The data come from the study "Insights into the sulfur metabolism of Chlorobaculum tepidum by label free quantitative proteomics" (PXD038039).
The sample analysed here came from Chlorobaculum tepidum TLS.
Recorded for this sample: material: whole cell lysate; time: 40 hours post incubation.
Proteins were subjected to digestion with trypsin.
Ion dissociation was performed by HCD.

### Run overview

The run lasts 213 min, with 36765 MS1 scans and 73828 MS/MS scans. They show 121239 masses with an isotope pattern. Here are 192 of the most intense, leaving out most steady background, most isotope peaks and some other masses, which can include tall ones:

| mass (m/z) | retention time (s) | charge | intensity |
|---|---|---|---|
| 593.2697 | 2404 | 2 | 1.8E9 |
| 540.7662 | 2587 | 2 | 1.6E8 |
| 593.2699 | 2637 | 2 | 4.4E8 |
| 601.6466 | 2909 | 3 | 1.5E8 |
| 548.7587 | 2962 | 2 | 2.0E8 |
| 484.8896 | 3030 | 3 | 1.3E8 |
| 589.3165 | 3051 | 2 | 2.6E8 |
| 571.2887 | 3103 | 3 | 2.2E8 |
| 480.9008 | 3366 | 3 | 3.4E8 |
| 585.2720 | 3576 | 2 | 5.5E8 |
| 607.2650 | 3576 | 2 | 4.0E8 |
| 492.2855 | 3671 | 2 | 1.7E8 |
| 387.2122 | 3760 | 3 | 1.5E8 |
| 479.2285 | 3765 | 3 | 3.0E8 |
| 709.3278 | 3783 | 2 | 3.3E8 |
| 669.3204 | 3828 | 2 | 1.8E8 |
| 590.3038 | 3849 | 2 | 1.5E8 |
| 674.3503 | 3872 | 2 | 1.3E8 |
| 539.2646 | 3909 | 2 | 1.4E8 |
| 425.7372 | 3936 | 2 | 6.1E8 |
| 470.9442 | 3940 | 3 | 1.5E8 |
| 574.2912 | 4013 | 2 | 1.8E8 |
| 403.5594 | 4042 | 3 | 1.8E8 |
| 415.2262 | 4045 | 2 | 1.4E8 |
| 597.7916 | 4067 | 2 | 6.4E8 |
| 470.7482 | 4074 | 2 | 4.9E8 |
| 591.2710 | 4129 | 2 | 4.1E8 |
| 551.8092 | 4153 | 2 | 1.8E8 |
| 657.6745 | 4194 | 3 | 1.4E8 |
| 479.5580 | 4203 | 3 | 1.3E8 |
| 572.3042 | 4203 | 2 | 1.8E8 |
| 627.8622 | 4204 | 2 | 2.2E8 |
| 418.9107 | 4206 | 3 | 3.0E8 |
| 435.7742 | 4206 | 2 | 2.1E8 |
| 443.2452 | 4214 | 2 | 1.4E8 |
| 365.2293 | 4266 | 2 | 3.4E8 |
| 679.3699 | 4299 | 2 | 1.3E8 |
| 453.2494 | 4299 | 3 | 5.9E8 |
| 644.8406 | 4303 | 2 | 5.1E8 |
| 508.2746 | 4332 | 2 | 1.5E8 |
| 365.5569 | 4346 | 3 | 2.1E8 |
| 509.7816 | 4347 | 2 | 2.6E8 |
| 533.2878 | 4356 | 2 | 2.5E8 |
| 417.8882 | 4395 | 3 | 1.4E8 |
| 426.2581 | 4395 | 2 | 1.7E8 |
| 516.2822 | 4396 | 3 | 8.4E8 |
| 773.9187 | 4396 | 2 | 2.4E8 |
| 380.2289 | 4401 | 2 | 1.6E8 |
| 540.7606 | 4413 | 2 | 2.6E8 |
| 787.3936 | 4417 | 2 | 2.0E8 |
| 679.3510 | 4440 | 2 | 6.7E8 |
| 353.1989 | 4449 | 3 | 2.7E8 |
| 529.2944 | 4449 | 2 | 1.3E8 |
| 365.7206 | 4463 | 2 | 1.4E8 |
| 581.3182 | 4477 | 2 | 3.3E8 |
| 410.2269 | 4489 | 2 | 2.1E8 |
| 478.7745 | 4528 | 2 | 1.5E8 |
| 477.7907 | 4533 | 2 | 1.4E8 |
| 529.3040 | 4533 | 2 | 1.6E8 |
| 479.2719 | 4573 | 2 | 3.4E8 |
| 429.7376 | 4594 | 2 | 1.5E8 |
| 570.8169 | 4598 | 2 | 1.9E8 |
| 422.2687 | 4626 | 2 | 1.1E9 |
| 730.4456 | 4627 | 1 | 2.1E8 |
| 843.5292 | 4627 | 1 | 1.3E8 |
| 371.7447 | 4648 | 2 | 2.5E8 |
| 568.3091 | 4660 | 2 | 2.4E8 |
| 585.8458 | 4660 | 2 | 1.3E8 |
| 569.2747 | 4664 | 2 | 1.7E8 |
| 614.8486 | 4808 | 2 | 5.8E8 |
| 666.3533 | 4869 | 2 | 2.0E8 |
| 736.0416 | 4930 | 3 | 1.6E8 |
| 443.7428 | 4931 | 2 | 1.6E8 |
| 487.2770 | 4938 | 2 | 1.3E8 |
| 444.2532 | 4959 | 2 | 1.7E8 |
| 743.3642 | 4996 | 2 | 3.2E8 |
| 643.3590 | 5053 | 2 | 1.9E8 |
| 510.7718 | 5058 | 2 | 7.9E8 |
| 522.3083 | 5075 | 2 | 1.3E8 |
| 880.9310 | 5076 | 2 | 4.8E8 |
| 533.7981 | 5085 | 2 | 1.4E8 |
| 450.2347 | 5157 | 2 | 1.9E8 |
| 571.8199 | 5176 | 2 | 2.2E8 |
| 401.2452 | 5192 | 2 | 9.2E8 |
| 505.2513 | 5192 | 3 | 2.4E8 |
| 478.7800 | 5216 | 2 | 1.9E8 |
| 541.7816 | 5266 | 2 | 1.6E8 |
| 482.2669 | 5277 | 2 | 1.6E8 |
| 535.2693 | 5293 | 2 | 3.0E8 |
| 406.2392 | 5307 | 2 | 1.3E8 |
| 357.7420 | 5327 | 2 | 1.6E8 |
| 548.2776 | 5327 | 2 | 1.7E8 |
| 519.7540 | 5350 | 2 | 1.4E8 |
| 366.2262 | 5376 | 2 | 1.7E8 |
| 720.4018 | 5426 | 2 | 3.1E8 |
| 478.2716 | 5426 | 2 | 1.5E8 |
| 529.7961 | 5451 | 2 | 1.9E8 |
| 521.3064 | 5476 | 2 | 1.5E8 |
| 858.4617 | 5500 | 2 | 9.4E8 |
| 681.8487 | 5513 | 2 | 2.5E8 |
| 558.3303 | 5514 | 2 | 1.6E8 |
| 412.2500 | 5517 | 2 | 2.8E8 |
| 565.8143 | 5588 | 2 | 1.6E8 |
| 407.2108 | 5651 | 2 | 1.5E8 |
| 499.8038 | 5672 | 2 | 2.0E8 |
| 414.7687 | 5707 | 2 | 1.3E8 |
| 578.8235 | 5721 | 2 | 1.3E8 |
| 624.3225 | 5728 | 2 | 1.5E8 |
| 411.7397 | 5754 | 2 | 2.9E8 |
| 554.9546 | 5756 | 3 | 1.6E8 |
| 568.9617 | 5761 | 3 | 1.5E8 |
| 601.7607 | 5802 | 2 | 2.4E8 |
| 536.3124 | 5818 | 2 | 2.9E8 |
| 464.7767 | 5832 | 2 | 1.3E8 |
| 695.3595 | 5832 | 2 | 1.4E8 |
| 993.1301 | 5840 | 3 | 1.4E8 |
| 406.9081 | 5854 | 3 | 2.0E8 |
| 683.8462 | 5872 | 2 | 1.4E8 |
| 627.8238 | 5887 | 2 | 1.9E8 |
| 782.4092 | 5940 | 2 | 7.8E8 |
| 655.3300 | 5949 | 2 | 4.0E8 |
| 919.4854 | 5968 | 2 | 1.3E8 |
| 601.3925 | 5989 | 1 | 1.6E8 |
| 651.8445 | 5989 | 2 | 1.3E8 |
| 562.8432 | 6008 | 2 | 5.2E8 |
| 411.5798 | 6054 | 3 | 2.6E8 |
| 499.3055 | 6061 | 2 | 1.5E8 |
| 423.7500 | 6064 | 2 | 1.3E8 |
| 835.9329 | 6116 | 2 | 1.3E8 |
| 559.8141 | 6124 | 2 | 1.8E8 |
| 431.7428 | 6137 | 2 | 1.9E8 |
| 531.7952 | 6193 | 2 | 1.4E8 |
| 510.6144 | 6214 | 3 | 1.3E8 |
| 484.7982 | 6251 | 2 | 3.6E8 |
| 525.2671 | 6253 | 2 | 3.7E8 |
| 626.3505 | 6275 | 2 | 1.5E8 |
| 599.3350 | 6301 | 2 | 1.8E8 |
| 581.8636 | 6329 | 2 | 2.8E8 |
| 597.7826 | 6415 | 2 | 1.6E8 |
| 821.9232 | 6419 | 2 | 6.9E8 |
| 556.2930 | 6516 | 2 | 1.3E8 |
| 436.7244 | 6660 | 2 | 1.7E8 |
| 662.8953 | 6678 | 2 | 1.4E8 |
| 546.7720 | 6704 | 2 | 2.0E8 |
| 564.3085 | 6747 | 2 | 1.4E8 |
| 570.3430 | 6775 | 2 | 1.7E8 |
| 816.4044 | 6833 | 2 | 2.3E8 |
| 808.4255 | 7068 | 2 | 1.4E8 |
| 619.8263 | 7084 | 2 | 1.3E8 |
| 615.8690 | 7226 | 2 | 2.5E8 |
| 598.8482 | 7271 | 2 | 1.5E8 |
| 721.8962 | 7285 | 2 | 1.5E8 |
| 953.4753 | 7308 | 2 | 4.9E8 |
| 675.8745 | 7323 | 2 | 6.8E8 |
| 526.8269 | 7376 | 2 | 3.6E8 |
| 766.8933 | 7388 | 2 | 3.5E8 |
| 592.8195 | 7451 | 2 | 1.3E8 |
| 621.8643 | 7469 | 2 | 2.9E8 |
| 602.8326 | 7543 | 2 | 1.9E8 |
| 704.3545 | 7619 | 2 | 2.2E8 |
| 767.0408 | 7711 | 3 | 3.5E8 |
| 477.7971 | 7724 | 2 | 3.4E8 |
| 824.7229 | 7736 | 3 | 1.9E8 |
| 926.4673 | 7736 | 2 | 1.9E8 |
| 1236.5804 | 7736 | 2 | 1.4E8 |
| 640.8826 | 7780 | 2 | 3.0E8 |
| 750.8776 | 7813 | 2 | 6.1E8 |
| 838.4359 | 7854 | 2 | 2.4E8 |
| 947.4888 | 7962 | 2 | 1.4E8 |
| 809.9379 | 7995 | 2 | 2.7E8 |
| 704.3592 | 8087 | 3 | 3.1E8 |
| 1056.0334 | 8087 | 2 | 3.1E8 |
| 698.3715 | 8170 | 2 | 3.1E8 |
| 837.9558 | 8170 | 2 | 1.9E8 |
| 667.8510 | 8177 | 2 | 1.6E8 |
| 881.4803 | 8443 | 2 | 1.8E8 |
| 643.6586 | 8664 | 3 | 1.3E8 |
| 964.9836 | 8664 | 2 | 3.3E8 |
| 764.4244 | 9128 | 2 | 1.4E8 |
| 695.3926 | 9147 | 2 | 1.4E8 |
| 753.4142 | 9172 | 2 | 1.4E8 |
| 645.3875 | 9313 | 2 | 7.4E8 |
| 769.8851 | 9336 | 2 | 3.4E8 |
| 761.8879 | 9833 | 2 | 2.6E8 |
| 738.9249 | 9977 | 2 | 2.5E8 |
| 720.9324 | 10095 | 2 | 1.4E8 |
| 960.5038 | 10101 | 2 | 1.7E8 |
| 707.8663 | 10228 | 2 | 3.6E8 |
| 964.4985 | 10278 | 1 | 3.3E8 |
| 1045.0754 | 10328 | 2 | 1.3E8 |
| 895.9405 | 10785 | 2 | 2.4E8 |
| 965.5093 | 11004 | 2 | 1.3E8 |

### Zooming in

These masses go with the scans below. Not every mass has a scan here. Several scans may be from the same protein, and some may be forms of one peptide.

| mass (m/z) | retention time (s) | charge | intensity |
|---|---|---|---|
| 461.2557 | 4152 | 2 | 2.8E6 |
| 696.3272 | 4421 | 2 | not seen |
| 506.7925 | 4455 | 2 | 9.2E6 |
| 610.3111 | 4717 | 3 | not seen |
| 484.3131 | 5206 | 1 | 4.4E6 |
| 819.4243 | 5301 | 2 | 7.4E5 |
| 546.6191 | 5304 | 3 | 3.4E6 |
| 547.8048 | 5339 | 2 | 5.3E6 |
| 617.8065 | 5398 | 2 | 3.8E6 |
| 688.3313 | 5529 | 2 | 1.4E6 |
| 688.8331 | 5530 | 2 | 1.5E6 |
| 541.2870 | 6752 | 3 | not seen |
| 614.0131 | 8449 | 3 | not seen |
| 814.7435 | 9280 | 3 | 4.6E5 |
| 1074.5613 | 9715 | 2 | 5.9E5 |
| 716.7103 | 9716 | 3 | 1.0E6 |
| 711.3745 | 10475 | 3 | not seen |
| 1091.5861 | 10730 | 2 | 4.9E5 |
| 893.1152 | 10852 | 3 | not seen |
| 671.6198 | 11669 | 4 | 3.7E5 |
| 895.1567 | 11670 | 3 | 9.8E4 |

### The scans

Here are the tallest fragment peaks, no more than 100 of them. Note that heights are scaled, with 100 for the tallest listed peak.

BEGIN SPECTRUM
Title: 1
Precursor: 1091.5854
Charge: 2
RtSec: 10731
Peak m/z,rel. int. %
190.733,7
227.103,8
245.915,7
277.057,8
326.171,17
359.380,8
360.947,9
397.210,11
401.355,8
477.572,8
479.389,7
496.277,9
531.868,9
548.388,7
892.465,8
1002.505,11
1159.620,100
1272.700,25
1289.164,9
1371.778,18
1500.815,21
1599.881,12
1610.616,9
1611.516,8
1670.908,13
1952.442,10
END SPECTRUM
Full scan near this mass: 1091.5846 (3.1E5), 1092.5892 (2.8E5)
Labelled peaks: y9 (892.465) | y12 (1159.620) | y13 (1272.700) | y14 (1371.778) | y15 (1500.815) | y16 (1599.881) | y17 (1670.908) | internal PE (227.103) | internal PEV (326.171) | internal PEVA (397.210) | internal PEVAV (496.277)
Putative peptide: WPEVAVEVLPGISAFQAAAAR
Probability correct: 90%

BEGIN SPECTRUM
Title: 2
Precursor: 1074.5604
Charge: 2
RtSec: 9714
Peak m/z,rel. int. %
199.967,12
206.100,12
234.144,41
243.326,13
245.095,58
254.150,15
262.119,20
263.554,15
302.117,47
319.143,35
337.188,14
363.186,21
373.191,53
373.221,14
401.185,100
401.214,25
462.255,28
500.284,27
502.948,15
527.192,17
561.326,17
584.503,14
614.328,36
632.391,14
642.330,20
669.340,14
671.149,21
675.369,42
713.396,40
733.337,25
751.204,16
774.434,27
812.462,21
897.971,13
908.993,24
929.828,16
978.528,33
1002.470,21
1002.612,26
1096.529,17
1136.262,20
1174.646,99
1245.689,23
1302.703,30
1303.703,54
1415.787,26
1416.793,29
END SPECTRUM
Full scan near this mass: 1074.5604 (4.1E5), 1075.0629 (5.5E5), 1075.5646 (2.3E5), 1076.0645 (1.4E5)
Labelled peaks: y2 (234.144) | y3 (363.186) | y4 (462.255) | y5 (561.326) | y6 (675.369) | y7 (774.434) | y9 (978.528) | y11 (1174.646) | y12 (1245.689) | y13 (1302.703) | y14 (1415.787) | b3 (262.119) | b8 (733.337) | internal PVG (254.150) | internal PM(+15.99)G (302.117) | internal PM(+15.99)GV (401.185) | internal PVGFV (500.284) | internal PVGFVN (614.328) | y14 13C (1416.793)
Putative peptide: GGFAPM(+15.99)GVIGAPVGFVNVVESK
Probability correct: 99%

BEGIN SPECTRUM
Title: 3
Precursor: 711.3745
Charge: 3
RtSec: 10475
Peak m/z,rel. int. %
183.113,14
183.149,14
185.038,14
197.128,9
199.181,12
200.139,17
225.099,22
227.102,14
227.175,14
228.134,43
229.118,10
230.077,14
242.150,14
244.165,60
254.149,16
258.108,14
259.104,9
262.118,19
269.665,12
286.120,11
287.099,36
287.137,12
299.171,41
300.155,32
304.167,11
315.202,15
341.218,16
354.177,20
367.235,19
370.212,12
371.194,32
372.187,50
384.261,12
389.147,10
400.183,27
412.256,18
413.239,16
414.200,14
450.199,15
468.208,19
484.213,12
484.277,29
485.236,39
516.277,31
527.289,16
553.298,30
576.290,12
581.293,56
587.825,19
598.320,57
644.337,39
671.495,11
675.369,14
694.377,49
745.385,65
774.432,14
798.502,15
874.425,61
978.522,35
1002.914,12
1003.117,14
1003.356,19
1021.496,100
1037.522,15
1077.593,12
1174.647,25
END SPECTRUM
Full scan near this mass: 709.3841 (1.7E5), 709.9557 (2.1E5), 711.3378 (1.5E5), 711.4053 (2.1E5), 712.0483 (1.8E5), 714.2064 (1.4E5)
Compared with scan 2, this peptide measures about 16.00 Da lighter. The peaks in common include scan 2's b3, y6, y7, y9 and y11.
Labelled peaks: y6 (675.369) | y7 (774.432) | y9 (978.522) | y10 (1077.593) | y11 (1174.647) | y11^2+ (587.825) | b3 (262.118) | b12-18 (1037.522)
Putative peptide: GGFAPMGVIGAPVGFVNVVESK
Probability correct: 90%

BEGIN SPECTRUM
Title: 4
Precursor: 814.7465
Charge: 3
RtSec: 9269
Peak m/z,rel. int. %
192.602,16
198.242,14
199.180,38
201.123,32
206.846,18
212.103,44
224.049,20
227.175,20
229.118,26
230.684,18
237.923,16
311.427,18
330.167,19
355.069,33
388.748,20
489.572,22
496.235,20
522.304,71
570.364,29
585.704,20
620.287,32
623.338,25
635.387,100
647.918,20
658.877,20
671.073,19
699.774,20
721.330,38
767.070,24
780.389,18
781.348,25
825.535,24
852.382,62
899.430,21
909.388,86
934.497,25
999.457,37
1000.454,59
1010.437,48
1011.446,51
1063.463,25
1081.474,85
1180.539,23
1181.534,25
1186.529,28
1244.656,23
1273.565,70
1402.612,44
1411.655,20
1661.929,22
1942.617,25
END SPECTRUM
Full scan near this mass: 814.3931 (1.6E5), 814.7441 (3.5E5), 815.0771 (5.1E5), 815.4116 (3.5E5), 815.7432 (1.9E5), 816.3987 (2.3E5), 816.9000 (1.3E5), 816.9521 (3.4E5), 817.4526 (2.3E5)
Labelled peaks: y5 (620.287) | y6 (721.330) | y8 (909.388) | y9 (1010.437) | y10 (1081.474) | y11 (1180.539) | b2 (201.123) | b5 (522.304) | b6 (635.387) | b9 (934.497) | y10-18 (1063.463) | b12-18 (1244.656) | internal LI-28 (199.180) | internal LI (227.175) | y9 13C (1011.446) | y11 13C (1181.534)
Putative peptide: SIAHLIPDSVQTVATGMTGEMQR
Probability correct: 90%

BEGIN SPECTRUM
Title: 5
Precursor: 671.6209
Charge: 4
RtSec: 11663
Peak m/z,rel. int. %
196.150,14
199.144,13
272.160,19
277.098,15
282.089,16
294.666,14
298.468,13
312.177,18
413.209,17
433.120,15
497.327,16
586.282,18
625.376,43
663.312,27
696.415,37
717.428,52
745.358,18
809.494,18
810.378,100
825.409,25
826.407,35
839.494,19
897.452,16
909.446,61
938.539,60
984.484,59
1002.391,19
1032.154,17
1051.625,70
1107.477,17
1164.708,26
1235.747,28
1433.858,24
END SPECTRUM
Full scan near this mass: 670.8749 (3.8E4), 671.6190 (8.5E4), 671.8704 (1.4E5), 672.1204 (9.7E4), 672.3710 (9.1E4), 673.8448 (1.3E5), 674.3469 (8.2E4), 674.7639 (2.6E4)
Labelled peaks: y2 (312.177) | y5 (625.376) | y6 (696.415) | y7 (809.494) | y8 (938.539) | y9 (1051.625) | y10 (1164.708) | y11 (1235.747) | y13 (1433.858) | y13^2+ (717.428) | b6 (663.312) | b7 (810.378) | b8 (909.446) | internal VV (199.144) | internal LAS (272.160)
Putative peptide: EHPDALFVVGNAPTALLELASLLHR
Probability correct: 99%

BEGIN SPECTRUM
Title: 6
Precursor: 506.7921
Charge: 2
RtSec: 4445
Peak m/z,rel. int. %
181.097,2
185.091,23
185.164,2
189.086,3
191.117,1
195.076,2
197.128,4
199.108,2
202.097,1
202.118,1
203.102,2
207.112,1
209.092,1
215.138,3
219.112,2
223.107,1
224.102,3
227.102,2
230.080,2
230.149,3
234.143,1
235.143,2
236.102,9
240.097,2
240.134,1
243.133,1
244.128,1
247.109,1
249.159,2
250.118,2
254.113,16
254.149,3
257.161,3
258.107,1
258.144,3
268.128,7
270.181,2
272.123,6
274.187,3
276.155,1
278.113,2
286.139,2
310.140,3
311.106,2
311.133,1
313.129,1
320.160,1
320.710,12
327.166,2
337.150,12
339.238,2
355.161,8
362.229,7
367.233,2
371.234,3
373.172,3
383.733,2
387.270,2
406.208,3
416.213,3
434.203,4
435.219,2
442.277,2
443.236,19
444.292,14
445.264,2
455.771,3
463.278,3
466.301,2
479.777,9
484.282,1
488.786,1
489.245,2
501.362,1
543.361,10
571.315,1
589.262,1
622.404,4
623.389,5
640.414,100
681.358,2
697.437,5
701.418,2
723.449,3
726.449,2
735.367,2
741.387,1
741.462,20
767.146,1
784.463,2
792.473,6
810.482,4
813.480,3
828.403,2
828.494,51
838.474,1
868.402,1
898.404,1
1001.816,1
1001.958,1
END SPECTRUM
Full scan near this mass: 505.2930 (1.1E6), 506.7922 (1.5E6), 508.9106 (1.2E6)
Labelled peaks: y2 (274.187) | y3 (387.270) | y4 (444.292) | y5 (543.361) | y6 (640.414) | y6^2+ (320.710) | y7 (741.462) | y7^2+ (371.234) | y8 (828.494) | y9^2+ (463.278) | b2 (185.091) | b3 (272.123) | b4 (373.172) | b9 (838.474) | y2-17 (257.161) | y6-17 (623.389) | y7-18 (723.449) | y7-18^2+ (362.229) | y8-18 (810.482) | b3-18 (254.113) | b4-18 (355.161) | a3 (244.128) | internal TP-18 (181.097) | internal ST (189.086) | internal PV (197.128) | internal TP (199.108) | internal PVG (254.149) | internal PST-18 (268.128) | internal VGI (270.181) | internal PST (286.139) | internal PVGI (367.233) | internal PVGIV (466.301)
Putative peptide: SPSTPVGIVR
Probability correct: 99%

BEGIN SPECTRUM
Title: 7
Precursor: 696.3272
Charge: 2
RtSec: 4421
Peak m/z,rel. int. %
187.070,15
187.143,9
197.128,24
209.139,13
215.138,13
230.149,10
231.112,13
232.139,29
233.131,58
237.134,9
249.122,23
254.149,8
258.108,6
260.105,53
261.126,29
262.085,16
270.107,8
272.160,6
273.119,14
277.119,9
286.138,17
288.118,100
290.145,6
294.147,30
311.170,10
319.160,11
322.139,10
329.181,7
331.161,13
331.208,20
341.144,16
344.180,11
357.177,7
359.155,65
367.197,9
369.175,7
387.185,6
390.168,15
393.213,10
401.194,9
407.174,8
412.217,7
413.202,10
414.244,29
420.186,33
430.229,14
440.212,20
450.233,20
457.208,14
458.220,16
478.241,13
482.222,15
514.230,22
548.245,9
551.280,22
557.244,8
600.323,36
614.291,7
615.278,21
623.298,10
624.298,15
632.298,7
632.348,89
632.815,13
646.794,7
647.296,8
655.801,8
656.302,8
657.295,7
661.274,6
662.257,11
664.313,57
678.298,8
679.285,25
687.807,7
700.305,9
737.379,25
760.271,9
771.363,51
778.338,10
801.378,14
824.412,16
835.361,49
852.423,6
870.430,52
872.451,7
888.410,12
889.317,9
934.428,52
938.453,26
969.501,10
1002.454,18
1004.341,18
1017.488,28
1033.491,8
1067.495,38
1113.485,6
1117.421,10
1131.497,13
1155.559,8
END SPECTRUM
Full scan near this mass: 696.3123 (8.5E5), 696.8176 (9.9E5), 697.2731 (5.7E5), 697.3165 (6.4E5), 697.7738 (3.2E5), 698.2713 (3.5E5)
Labelled peaks: y2 (294.147) | y3 (457.208) | y4 (514.230) | y5 (615.278) | y6 (778.338) | y7 (835.361) | y8 (934.428) | y9 (1033.491) | b3 (288.118) | b4 (359.155) | b5 (458.220) | y2-64 (230.149) | y2-17 (277.119) | y3-64 (393.213) | y4-64 (450.233) | y5-64 (551.280) | y7-64 (771.363) | y8-64 (870.430) | y9-64 (969.501) | y11-64 (1155.559) | b3-18 (270.107) | b4-18 (341.144) | b5-18 (440.212) | a4 (331.161) | a5 (430.229) | prec-17^2+ (687.807) | internal ADA (258.108) | internal DAV (286.138) | internal GYT (322.139) | internal ADAV (357.177)
Putative peptide: TADAVVGYTGYM(+15.99)K
Probability correct: 99%
Likely interfering peptide: M(+15.99)LENSHWM(+15.99)VGR (2+, m/z 696.31): y2 (232.139) | b2 (261.126) | y3 (331.208) | b3 (390.168) | y4 (478.241) | y6 (801.378) | y7 (888.410) | y8 (1002.454) | y9 (1131.497)

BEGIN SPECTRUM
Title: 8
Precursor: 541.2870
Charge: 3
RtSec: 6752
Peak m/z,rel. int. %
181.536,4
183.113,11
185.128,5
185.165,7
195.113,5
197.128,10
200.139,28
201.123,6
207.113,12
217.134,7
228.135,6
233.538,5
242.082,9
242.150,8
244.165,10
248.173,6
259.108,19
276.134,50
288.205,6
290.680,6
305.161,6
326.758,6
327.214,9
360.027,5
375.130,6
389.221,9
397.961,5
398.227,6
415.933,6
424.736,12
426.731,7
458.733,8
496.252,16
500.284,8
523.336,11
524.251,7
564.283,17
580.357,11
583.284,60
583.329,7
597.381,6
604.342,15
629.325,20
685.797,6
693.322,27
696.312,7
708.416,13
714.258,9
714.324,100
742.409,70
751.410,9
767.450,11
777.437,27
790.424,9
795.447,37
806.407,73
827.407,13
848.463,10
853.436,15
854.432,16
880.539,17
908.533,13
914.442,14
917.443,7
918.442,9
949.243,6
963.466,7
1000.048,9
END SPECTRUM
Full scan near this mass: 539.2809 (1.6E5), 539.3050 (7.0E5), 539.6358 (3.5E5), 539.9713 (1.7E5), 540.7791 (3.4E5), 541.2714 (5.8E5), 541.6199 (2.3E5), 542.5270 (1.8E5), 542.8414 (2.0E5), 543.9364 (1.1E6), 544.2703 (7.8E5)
Labelled peaks: y4 (496.252) | y5 (583.284) | y6 (714.324) | y7 (827.407) | y8 (914.442) | b3 (327.214) | b5 (523.336) | b6 (580.357) | b6^2+ (290.680) | b7 (708.416) | b8 (795.447) | b8^2+ (398.227) | b9 (908.533) | y2-17 (305.161) | y6-18 (696.312) | b8-18 (777.437) | b8-18^2+ (389.221) | a8 (767.450) | a9 (880.539)
Putative peptide: GLRPVGQSIMSSSFR
Probability correct: 99%

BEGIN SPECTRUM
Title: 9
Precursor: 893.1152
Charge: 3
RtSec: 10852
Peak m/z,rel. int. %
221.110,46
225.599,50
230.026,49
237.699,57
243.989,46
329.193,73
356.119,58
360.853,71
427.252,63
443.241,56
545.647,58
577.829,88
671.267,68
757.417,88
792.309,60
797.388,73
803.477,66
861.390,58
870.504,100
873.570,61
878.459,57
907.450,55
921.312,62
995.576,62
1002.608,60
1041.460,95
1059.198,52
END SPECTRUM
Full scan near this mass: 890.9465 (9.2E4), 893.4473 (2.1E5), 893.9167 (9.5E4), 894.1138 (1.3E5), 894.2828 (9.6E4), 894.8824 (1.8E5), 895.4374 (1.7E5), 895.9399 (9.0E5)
Labelled peaks: y3 (329.193) | y4 (443.241) | y8 (861.390) | b9 (757.417) | b10 (870.504) | b13^2+ (577.829) | y8-64 (797.388) | y10-64 (1041.460)
Putative peptide: KGGSAIAATIVNAAFSLDEAEAM(+15.99)NPGR
Probability correct: 60%

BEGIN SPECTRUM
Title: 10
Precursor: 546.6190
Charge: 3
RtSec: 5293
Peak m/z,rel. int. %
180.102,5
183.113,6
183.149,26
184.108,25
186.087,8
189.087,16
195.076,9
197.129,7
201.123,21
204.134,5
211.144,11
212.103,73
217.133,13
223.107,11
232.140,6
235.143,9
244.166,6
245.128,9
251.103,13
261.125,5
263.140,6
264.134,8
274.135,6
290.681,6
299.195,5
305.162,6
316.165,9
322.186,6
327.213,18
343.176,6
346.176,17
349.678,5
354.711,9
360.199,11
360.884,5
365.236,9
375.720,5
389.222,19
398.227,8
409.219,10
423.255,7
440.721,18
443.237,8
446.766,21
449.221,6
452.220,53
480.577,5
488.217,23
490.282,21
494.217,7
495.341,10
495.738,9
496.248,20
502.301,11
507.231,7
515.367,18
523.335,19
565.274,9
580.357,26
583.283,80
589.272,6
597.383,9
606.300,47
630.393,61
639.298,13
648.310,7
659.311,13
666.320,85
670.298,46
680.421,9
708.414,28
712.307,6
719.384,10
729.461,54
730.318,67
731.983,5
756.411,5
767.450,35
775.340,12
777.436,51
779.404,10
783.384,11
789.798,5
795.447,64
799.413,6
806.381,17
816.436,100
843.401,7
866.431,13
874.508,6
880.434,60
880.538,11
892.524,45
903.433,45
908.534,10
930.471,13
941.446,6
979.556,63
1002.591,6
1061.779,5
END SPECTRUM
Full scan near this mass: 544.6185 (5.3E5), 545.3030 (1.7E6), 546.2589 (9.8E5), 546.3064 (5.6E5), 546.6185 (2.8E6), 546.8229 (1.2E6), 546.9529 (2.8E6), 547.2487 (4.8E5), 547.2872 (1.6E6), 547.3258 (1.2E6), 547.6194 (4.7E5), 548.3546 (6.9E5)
Against scan 8, the neutral mass is about 16.00 Da heavier. The peaks in common include that scan's b6, b6^2+, b7, b8, b8^2+, b9, y4 and y5. Moved by the same mass: that scan's y6 to 730.318, y7 to 843.401.
Labelled peaks: y2 (322.186) | y3 (409.219) | y4 (496.248) | y5 (583.283) | y6 (730.318) | y7 (843.401) | b3 (327.213) | b5 (523.335) | b6 (580.357) | b6^2+ (290.681) | b7 (708.414) | b7^2+ (354.711) | b8 (795.447) | b8^2+ (398.227) | b9 (908.534) | y2-17 (305.162) | y5-18 (565.274) | y6-64 (666.320) | y6-18 (712.307) | y7-64 (779.404) | y8-64 (866.431) | b8-18 (777.436) | b8-18^2+ (389.222) | a5 (495.341) | a7 (680.421) | a8 (767.450) | a9 (880.538)
Putative peptide: GLRPVGQSIM(+15.99)SSSFR
Probability correct: 99%

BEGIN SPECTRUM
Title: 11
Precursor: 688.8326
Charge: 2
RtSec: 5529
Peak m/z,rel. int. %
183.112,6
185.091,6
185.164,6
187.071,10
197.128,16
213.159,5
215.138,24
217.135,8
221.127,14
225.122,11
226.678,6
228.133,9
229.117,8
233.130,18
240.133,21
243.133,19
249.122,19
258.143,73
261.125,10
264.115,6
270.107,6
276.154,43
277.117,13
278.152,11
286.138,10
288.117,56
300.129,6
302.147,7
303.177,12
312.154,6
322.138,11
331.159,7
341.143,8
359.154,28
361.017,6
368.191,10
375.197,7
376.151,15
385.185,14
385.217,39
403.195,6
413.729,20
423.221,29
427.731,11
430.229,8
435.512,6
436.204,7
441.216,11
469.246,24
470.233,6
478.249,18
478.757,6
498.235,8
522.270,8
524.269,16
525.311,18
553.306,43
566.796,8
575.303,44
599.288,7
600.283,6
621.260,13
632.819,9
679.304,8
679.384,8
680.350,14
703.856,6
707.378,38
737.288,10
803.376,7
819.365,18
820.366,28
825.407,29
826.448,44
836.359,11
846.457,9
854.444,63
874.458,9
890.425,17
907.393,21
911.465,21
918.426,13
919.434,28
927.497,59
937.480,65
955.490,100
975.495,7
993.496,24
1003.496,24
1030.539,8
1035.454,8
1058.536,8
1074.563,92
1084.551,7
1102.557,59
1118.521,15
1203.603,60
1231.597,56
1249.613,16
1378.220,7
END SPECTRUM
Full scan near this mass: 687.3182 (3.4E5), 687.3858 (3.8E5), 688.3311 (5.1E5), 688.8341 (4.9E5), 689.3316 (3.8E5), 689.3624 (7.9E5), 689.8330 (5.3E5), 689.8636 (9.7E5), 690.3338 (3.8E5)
Labelled peaks: y2 (278.152) | y3 (441.216) | y4 (498.235) | y5 (599.288) | y7 (819.365) | y8 (918.426) | b3 (288.117) | b4 (359.154) | y2-17 (261.125) | b3-18 (270.107) | b4-18 (341.143) | a4 (331.159) | y7 13C (820.366) | y8 13C (919.434)
Putative peptide: TADAVVGYTGYMK at M+1
Probability correct: 90%

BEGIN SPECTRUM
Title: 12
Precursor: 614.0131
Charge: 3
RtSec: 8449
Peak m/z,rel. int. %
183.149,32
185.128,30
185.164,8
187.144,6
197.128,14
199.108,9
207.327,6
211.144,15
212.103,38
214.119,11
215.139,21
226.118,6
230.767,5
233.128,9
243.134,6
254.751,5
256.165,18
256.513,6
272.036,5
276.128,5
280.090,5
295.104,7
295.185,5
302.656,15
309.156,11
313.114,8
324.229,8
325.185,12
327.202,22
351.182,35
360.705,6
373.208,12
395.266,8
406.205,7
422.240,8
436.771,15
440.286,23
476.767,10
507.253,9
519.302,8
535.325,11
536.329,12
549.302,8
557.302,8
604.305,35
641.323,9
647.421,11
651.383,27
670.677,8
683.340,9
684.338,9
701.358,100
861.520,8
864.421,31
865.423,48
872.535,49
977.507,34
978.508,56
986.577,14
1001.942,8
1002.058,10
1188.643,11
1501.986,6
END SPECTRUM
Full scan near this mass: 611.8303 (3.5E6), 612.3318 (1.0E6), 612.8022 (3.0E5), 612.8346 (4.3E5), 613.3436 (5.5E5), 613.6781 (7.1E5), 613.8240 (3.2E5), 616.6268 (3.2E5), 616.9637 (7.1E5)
Labelled peaks: y4 (406.205) | y5 (507.253) | y6 (604.305) | y6^2+ (302.656) | y7 (701.358) | y7^2+ (351.182) | y8 (864.421) | y9 (977.507) | b2 (185.128) | b3 (256.165) | b4 (327.202) | b5 (440.286) | b7 (651.383) | b9 (861.520) | y7-17 (684.338) | internal LP-28 (183.149) | internal PT (199.108) | internal LP (211.144) | internal PN (212.103) | internal AAA (214.119) | internal PNP (309.156) | internal PIL (324.229) | internal LPN (325.185) | internal LPNP (422.240) | internal PNPIL (535.325) | internal PNPIL 13C (536.329) | y8 13C (865.423) | y9 13C (978.508)
Putative peptide: LAAALPNPILYPPTGSSR at M+2
Probability correct: 99%

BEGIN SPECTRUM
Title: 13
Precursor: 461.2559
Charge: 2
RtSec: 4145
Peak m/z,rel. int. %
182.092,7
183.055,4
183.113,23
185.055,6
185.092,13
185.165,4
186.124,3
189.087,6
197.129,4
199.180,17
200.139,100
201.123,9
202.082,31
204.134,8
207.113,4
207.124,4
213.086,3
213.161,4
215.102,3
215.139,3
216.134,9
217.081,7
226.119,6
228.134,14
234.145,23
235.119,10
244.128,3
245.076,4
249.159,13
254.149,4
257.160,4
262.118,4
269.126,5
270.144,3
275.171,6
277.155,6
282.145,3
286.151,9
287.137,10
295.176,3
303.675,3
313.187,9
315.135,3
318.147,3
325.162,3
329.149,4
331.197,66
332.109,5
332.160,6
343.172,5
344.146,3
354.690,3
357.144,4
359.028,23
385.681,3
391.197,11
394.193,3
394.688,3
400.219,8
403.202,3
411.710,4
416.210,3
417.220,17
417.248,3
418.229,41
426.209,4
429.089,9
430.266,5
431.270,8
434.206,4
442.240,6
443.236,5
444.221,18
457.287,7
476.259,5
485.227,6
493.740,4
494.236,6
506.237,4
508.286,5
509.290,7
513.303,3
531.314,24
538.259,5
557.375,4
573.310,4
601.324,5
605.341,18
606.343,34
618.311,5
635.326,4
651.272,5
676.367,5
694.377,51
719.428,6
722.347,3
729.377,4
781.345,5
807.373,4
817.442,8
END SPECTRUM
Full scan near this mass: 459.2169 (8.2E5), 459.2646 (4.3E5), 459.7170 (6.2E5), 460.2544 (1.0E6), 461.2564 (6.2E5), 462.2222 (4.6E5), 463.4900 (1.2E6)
Labelled peaks: y2 (234.145) | y3 (331.197) | y4 (418.229) | y5 (531.314) | y6 (694.377) | b2 (228.134) | b3 (391.197) | y2-18 (216.134) | y3-18 (313.187) | y4-18 (400.219) | y5-18 (513.303) | y6-18 (676.367) | a2 (200.139)
Putative peptide: NLYLSPSK
Probability correct: 99%

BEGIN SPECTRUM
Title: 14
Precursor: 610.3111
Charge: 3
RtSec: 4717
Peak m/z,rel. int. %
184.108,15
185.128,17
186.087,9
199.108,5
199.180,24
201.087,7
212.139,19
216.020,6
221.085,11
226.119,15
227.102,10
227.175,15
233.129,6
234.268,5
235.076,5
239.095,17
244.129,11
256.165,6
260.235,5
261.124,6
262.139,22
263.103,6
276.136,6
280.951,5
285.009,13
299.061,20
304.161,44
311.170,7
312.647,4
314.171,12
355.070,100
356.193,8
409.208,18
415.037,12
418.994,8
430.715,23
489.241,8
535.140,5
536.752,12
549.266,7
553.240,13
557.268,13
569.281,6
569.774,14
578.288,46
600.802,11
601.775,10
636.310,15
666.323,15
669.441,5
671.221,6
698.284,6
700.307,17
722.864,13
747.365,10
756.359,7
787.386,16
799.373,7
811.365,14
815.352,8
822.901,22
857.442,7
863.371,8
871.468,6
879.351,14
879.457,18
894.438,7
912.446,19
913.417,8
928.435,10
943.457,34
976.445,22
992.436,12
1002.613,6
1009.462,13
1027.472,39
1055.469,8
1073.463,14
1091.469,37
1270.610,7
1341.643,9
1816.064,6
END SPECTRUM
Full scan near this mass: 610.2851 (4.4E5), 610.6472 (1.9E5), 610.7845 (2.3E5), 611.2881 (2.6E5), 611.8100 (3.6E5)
Labelled peaks: y2 (304.161) | y7^2+ (430.715) | y9^2+ (536.752) | y10^2+ (600.802) | y11^2+ (666.323) | y12^2+ (722.864) | y13^2+ (787.386) | y14^2+ (822.901) | y15^2+ (879.457) | b2 (185.128) | b3 (256.165) | y6-17 (756.359) | y9-17 (1055.469)
Putative peptide: AIAELMKPDSRPTDER
Probability correct: 99%
Likely interfering peptide: KDGYSM(+15.99)IFDK (2+, m/z 610.29): b2 (244.129) | y2 (262.139) | y3 (409.208) | b6 (698.284) | b7 (811.365) | y8 (976.445) | b9 (1073.463) | y9 (1091.469)

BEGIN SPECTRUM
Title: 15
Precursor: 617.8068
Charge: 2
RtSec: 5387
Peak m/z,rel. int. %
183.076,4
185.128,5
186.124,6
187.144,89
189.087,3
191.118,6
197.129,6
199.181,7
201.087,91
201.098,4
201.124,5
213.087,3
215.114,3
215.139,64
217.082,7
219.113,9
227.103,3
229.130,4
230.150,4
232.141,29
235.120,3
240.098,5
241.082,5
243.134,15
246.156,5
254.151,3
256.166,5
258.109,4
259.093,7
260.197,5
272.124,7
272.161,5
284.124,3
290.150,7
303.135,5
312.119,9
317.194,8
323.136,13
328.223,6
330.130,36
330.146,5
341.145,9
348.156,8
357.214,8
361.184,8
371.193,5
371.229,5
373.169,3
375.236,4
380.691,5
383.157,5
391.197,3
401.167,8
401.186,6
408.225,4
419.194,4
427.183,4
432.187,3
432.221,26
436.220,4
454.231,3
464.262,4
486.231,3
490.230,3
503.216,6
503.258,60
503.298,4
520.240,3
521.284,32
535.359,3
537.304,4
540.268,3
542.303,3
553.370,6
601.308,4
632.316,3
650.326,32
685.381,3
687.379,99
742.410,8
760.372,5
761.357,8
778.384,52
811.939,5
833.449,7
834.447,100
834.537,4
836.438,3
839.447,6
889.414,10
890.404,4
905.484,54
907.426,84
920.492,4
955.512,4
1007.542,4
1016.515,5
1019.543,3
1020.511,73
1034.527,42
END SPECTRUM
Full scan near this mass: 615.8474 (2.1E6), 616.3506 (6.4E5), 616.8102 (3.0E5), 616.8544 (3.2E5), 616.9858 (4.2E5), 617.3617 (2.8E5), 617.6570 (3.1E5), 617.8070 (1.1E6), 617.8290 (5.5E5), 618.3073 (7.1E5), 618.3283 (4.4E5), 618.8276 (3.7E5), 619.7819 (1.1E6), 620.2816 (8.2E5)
Labelled peaks: y2 (232.141) | y3 (361.184) | y4 (432.221) | y5 (503.258) | y7 (687.379) | y8 (834.447) | y9 (905.484) | y10 (1034.527) | b2 (201.087) | b3 (330.130) | b4 (401.167) | y2-17 (215.114) | y5-17 (486.231) | y10-18 (1016.515) | b2-18 (183.076) | b3-18 (312.119) | b4-18 (383.157) | a4 (373.169) | internal AL (185.128) | internal AF-28 (191.118) | internal AF (219.113) | internal AEG-18 (240.098) | internal EE-18 (241.082) | internal ALA (256.166) | internal AEG (258.109) | internal EE (259.093) | internal AAE (272.124) | internal AFA (290.150) | internal EAF-18 (330.146) | internal EAF (348.156) | internal EAFA (419.194)
Putative peptide: AEEAFALAAEGR
Probability correct: 99%
Likely interfering peptide: TLIEQEGFAAR (2+, m/z 617.83): b2 (215.139) | y2 (246.156) | y3 (317.194) | b3 (328.223) | y4 (464.262) | y5 (521.284) | y6 (650.326) | y7 (778.384) | y8 (907.426) | y9 (1020.511)

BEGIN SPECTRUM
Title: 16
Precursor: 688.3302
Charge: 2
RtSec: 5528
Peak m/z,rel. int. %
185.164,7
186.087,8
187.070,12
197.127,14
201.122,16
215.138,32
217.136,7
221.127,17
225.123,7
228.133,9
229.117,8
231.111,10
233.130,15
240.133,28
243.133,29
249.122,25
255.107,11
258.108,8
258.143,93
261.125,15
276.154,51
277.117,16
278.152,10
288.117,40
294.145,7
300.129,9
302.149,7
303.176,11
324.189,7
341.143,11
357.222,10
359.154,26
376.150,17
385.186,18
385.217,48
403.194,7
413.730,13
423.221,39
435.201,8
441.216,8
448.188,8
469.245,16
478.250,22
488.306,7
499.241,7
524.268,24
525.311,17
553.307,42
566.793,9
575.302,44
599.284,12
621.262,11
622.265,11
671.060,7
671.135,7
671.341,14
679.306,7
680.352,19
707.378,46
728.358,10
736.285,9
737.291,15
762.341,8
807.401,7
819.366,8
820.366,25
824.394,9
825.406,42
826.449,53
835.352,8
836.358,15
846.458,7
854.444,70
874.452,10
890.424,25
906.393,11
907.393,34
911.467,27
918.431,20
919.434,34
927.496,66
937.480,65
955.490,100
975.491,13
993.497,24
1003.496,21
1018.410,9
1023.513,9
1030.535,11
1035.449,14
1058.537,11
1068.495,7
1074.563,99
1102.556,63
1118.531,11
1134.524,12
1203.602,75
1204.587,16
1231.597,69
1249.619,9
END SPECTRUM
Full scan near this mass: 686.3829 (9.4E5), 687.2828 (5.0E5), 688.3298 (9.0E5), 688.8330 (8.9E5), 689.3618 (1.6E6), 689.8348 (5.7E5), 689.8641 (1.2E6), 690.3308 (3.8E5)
Relative to scan 7, the neutral mass is about 15.99 Da lighter. Shared peaks include scan 7's b3 and b4. Shifted by that mass: that scan's y2 to 278.152, y3 to 441.216, y5 to 599.284, y6 to 762.341, y7 to 819.366.
Labelled peaks: y2 (278.152) | y3 (441.216) | y5 (599.284) | y6 (762.341) | y7 (819.366) | y8 (918.431) | b3 (288.117) | b4 (359.154) | y2-17 (261.125) | b4-18 (341.143)
Putative peptide: TADAVVGYTGYMK
Probability correct: 90%

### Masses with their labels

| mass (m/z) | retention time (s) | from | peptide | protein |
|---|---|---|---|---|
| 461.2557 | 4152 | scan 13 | NLYLSPSK | mtgA |
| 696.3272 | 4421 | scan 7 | TADAVVGYTGYM(+15.99)K | cbiCH |
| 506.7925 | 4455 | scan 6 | SPSTPVGIVR | cbiCH |
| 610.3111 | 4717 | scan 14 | AIAELMKPDSRPTDER | cbiCH |
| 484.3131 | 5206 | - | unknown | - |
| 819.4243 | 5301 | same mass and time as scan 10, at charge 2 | GLRPVGQSIM(+15.99)SSSFR | cbiCH |
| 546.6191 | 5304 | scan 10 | GLRPVGQSIM(+15.99)SSSFR | cbiCH |
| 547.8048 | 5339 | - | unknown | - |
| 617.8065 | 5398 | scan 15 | AEEAFALAAEGR | cbiCH |
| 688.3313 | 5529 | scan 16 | TADAVVGYTGYMK | cbiCH |
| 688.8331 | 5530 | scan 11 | TADAVVGYTGYMK at M+1 | cbiCH |
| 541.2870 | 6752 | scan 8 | GLRPVGQSIMSSSFR | cbiCH |
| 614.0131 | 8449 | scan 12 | LAAALPNPILYPPTGSSR at M+2 | mtgA |
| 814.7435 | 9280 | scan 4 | SIAHLIPDSVQTVATGMTGEMQR | cbiCH |
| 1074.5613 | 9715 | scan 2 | GGFAPM(+15.99)GVIGAPVGFVNVVESK | cbiCH |
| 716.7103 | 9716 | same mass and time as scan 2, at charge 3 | GGFAPM(+15.99)GVIGAPVGFVNVVESK | cbiCH |
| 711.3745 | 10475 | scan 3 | GGFAPMGVIGAPVGFVNVVESK | cbiCH |
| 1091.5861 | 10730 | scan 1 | WPEVAVEVLPGISAFQAAAAR | cbiCH |
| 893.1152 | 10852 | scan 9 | KGGSAIAATIVNAAFSLDEAEAM(+15.99)NPGR (uncertain) | cbiCH, if the peptide is right |
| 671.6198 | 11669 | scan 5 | EHPDALFVVGNAPTALLELASLLHR | cbiCH |
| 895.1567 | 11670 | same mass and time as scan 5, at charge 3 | EHPDALFVVGNAPTALLELASLLHR | cbiCH |

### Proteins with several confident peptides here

- Scans 1, 2, 3, 4, 5, 6, 7, 8, 10, 11, 14, 15 and 16: 9 peptides of Precorrin-3B C17-methyltransferase/precorrin-8X methylmutase (cbiCH, Q8KFE0). These scans cover residues 39-86, 114-134, 198-207, 262-292 and 386-432 of its 479 residues. Scan 9 may belong here too.
- Scans 12 and 13: 2 peptides of Biosynthetic peptidoglycan transglycosylase (mtgA, Q8KAX6). These scans cover residues 122-129 and 193-210 of its 290 residues.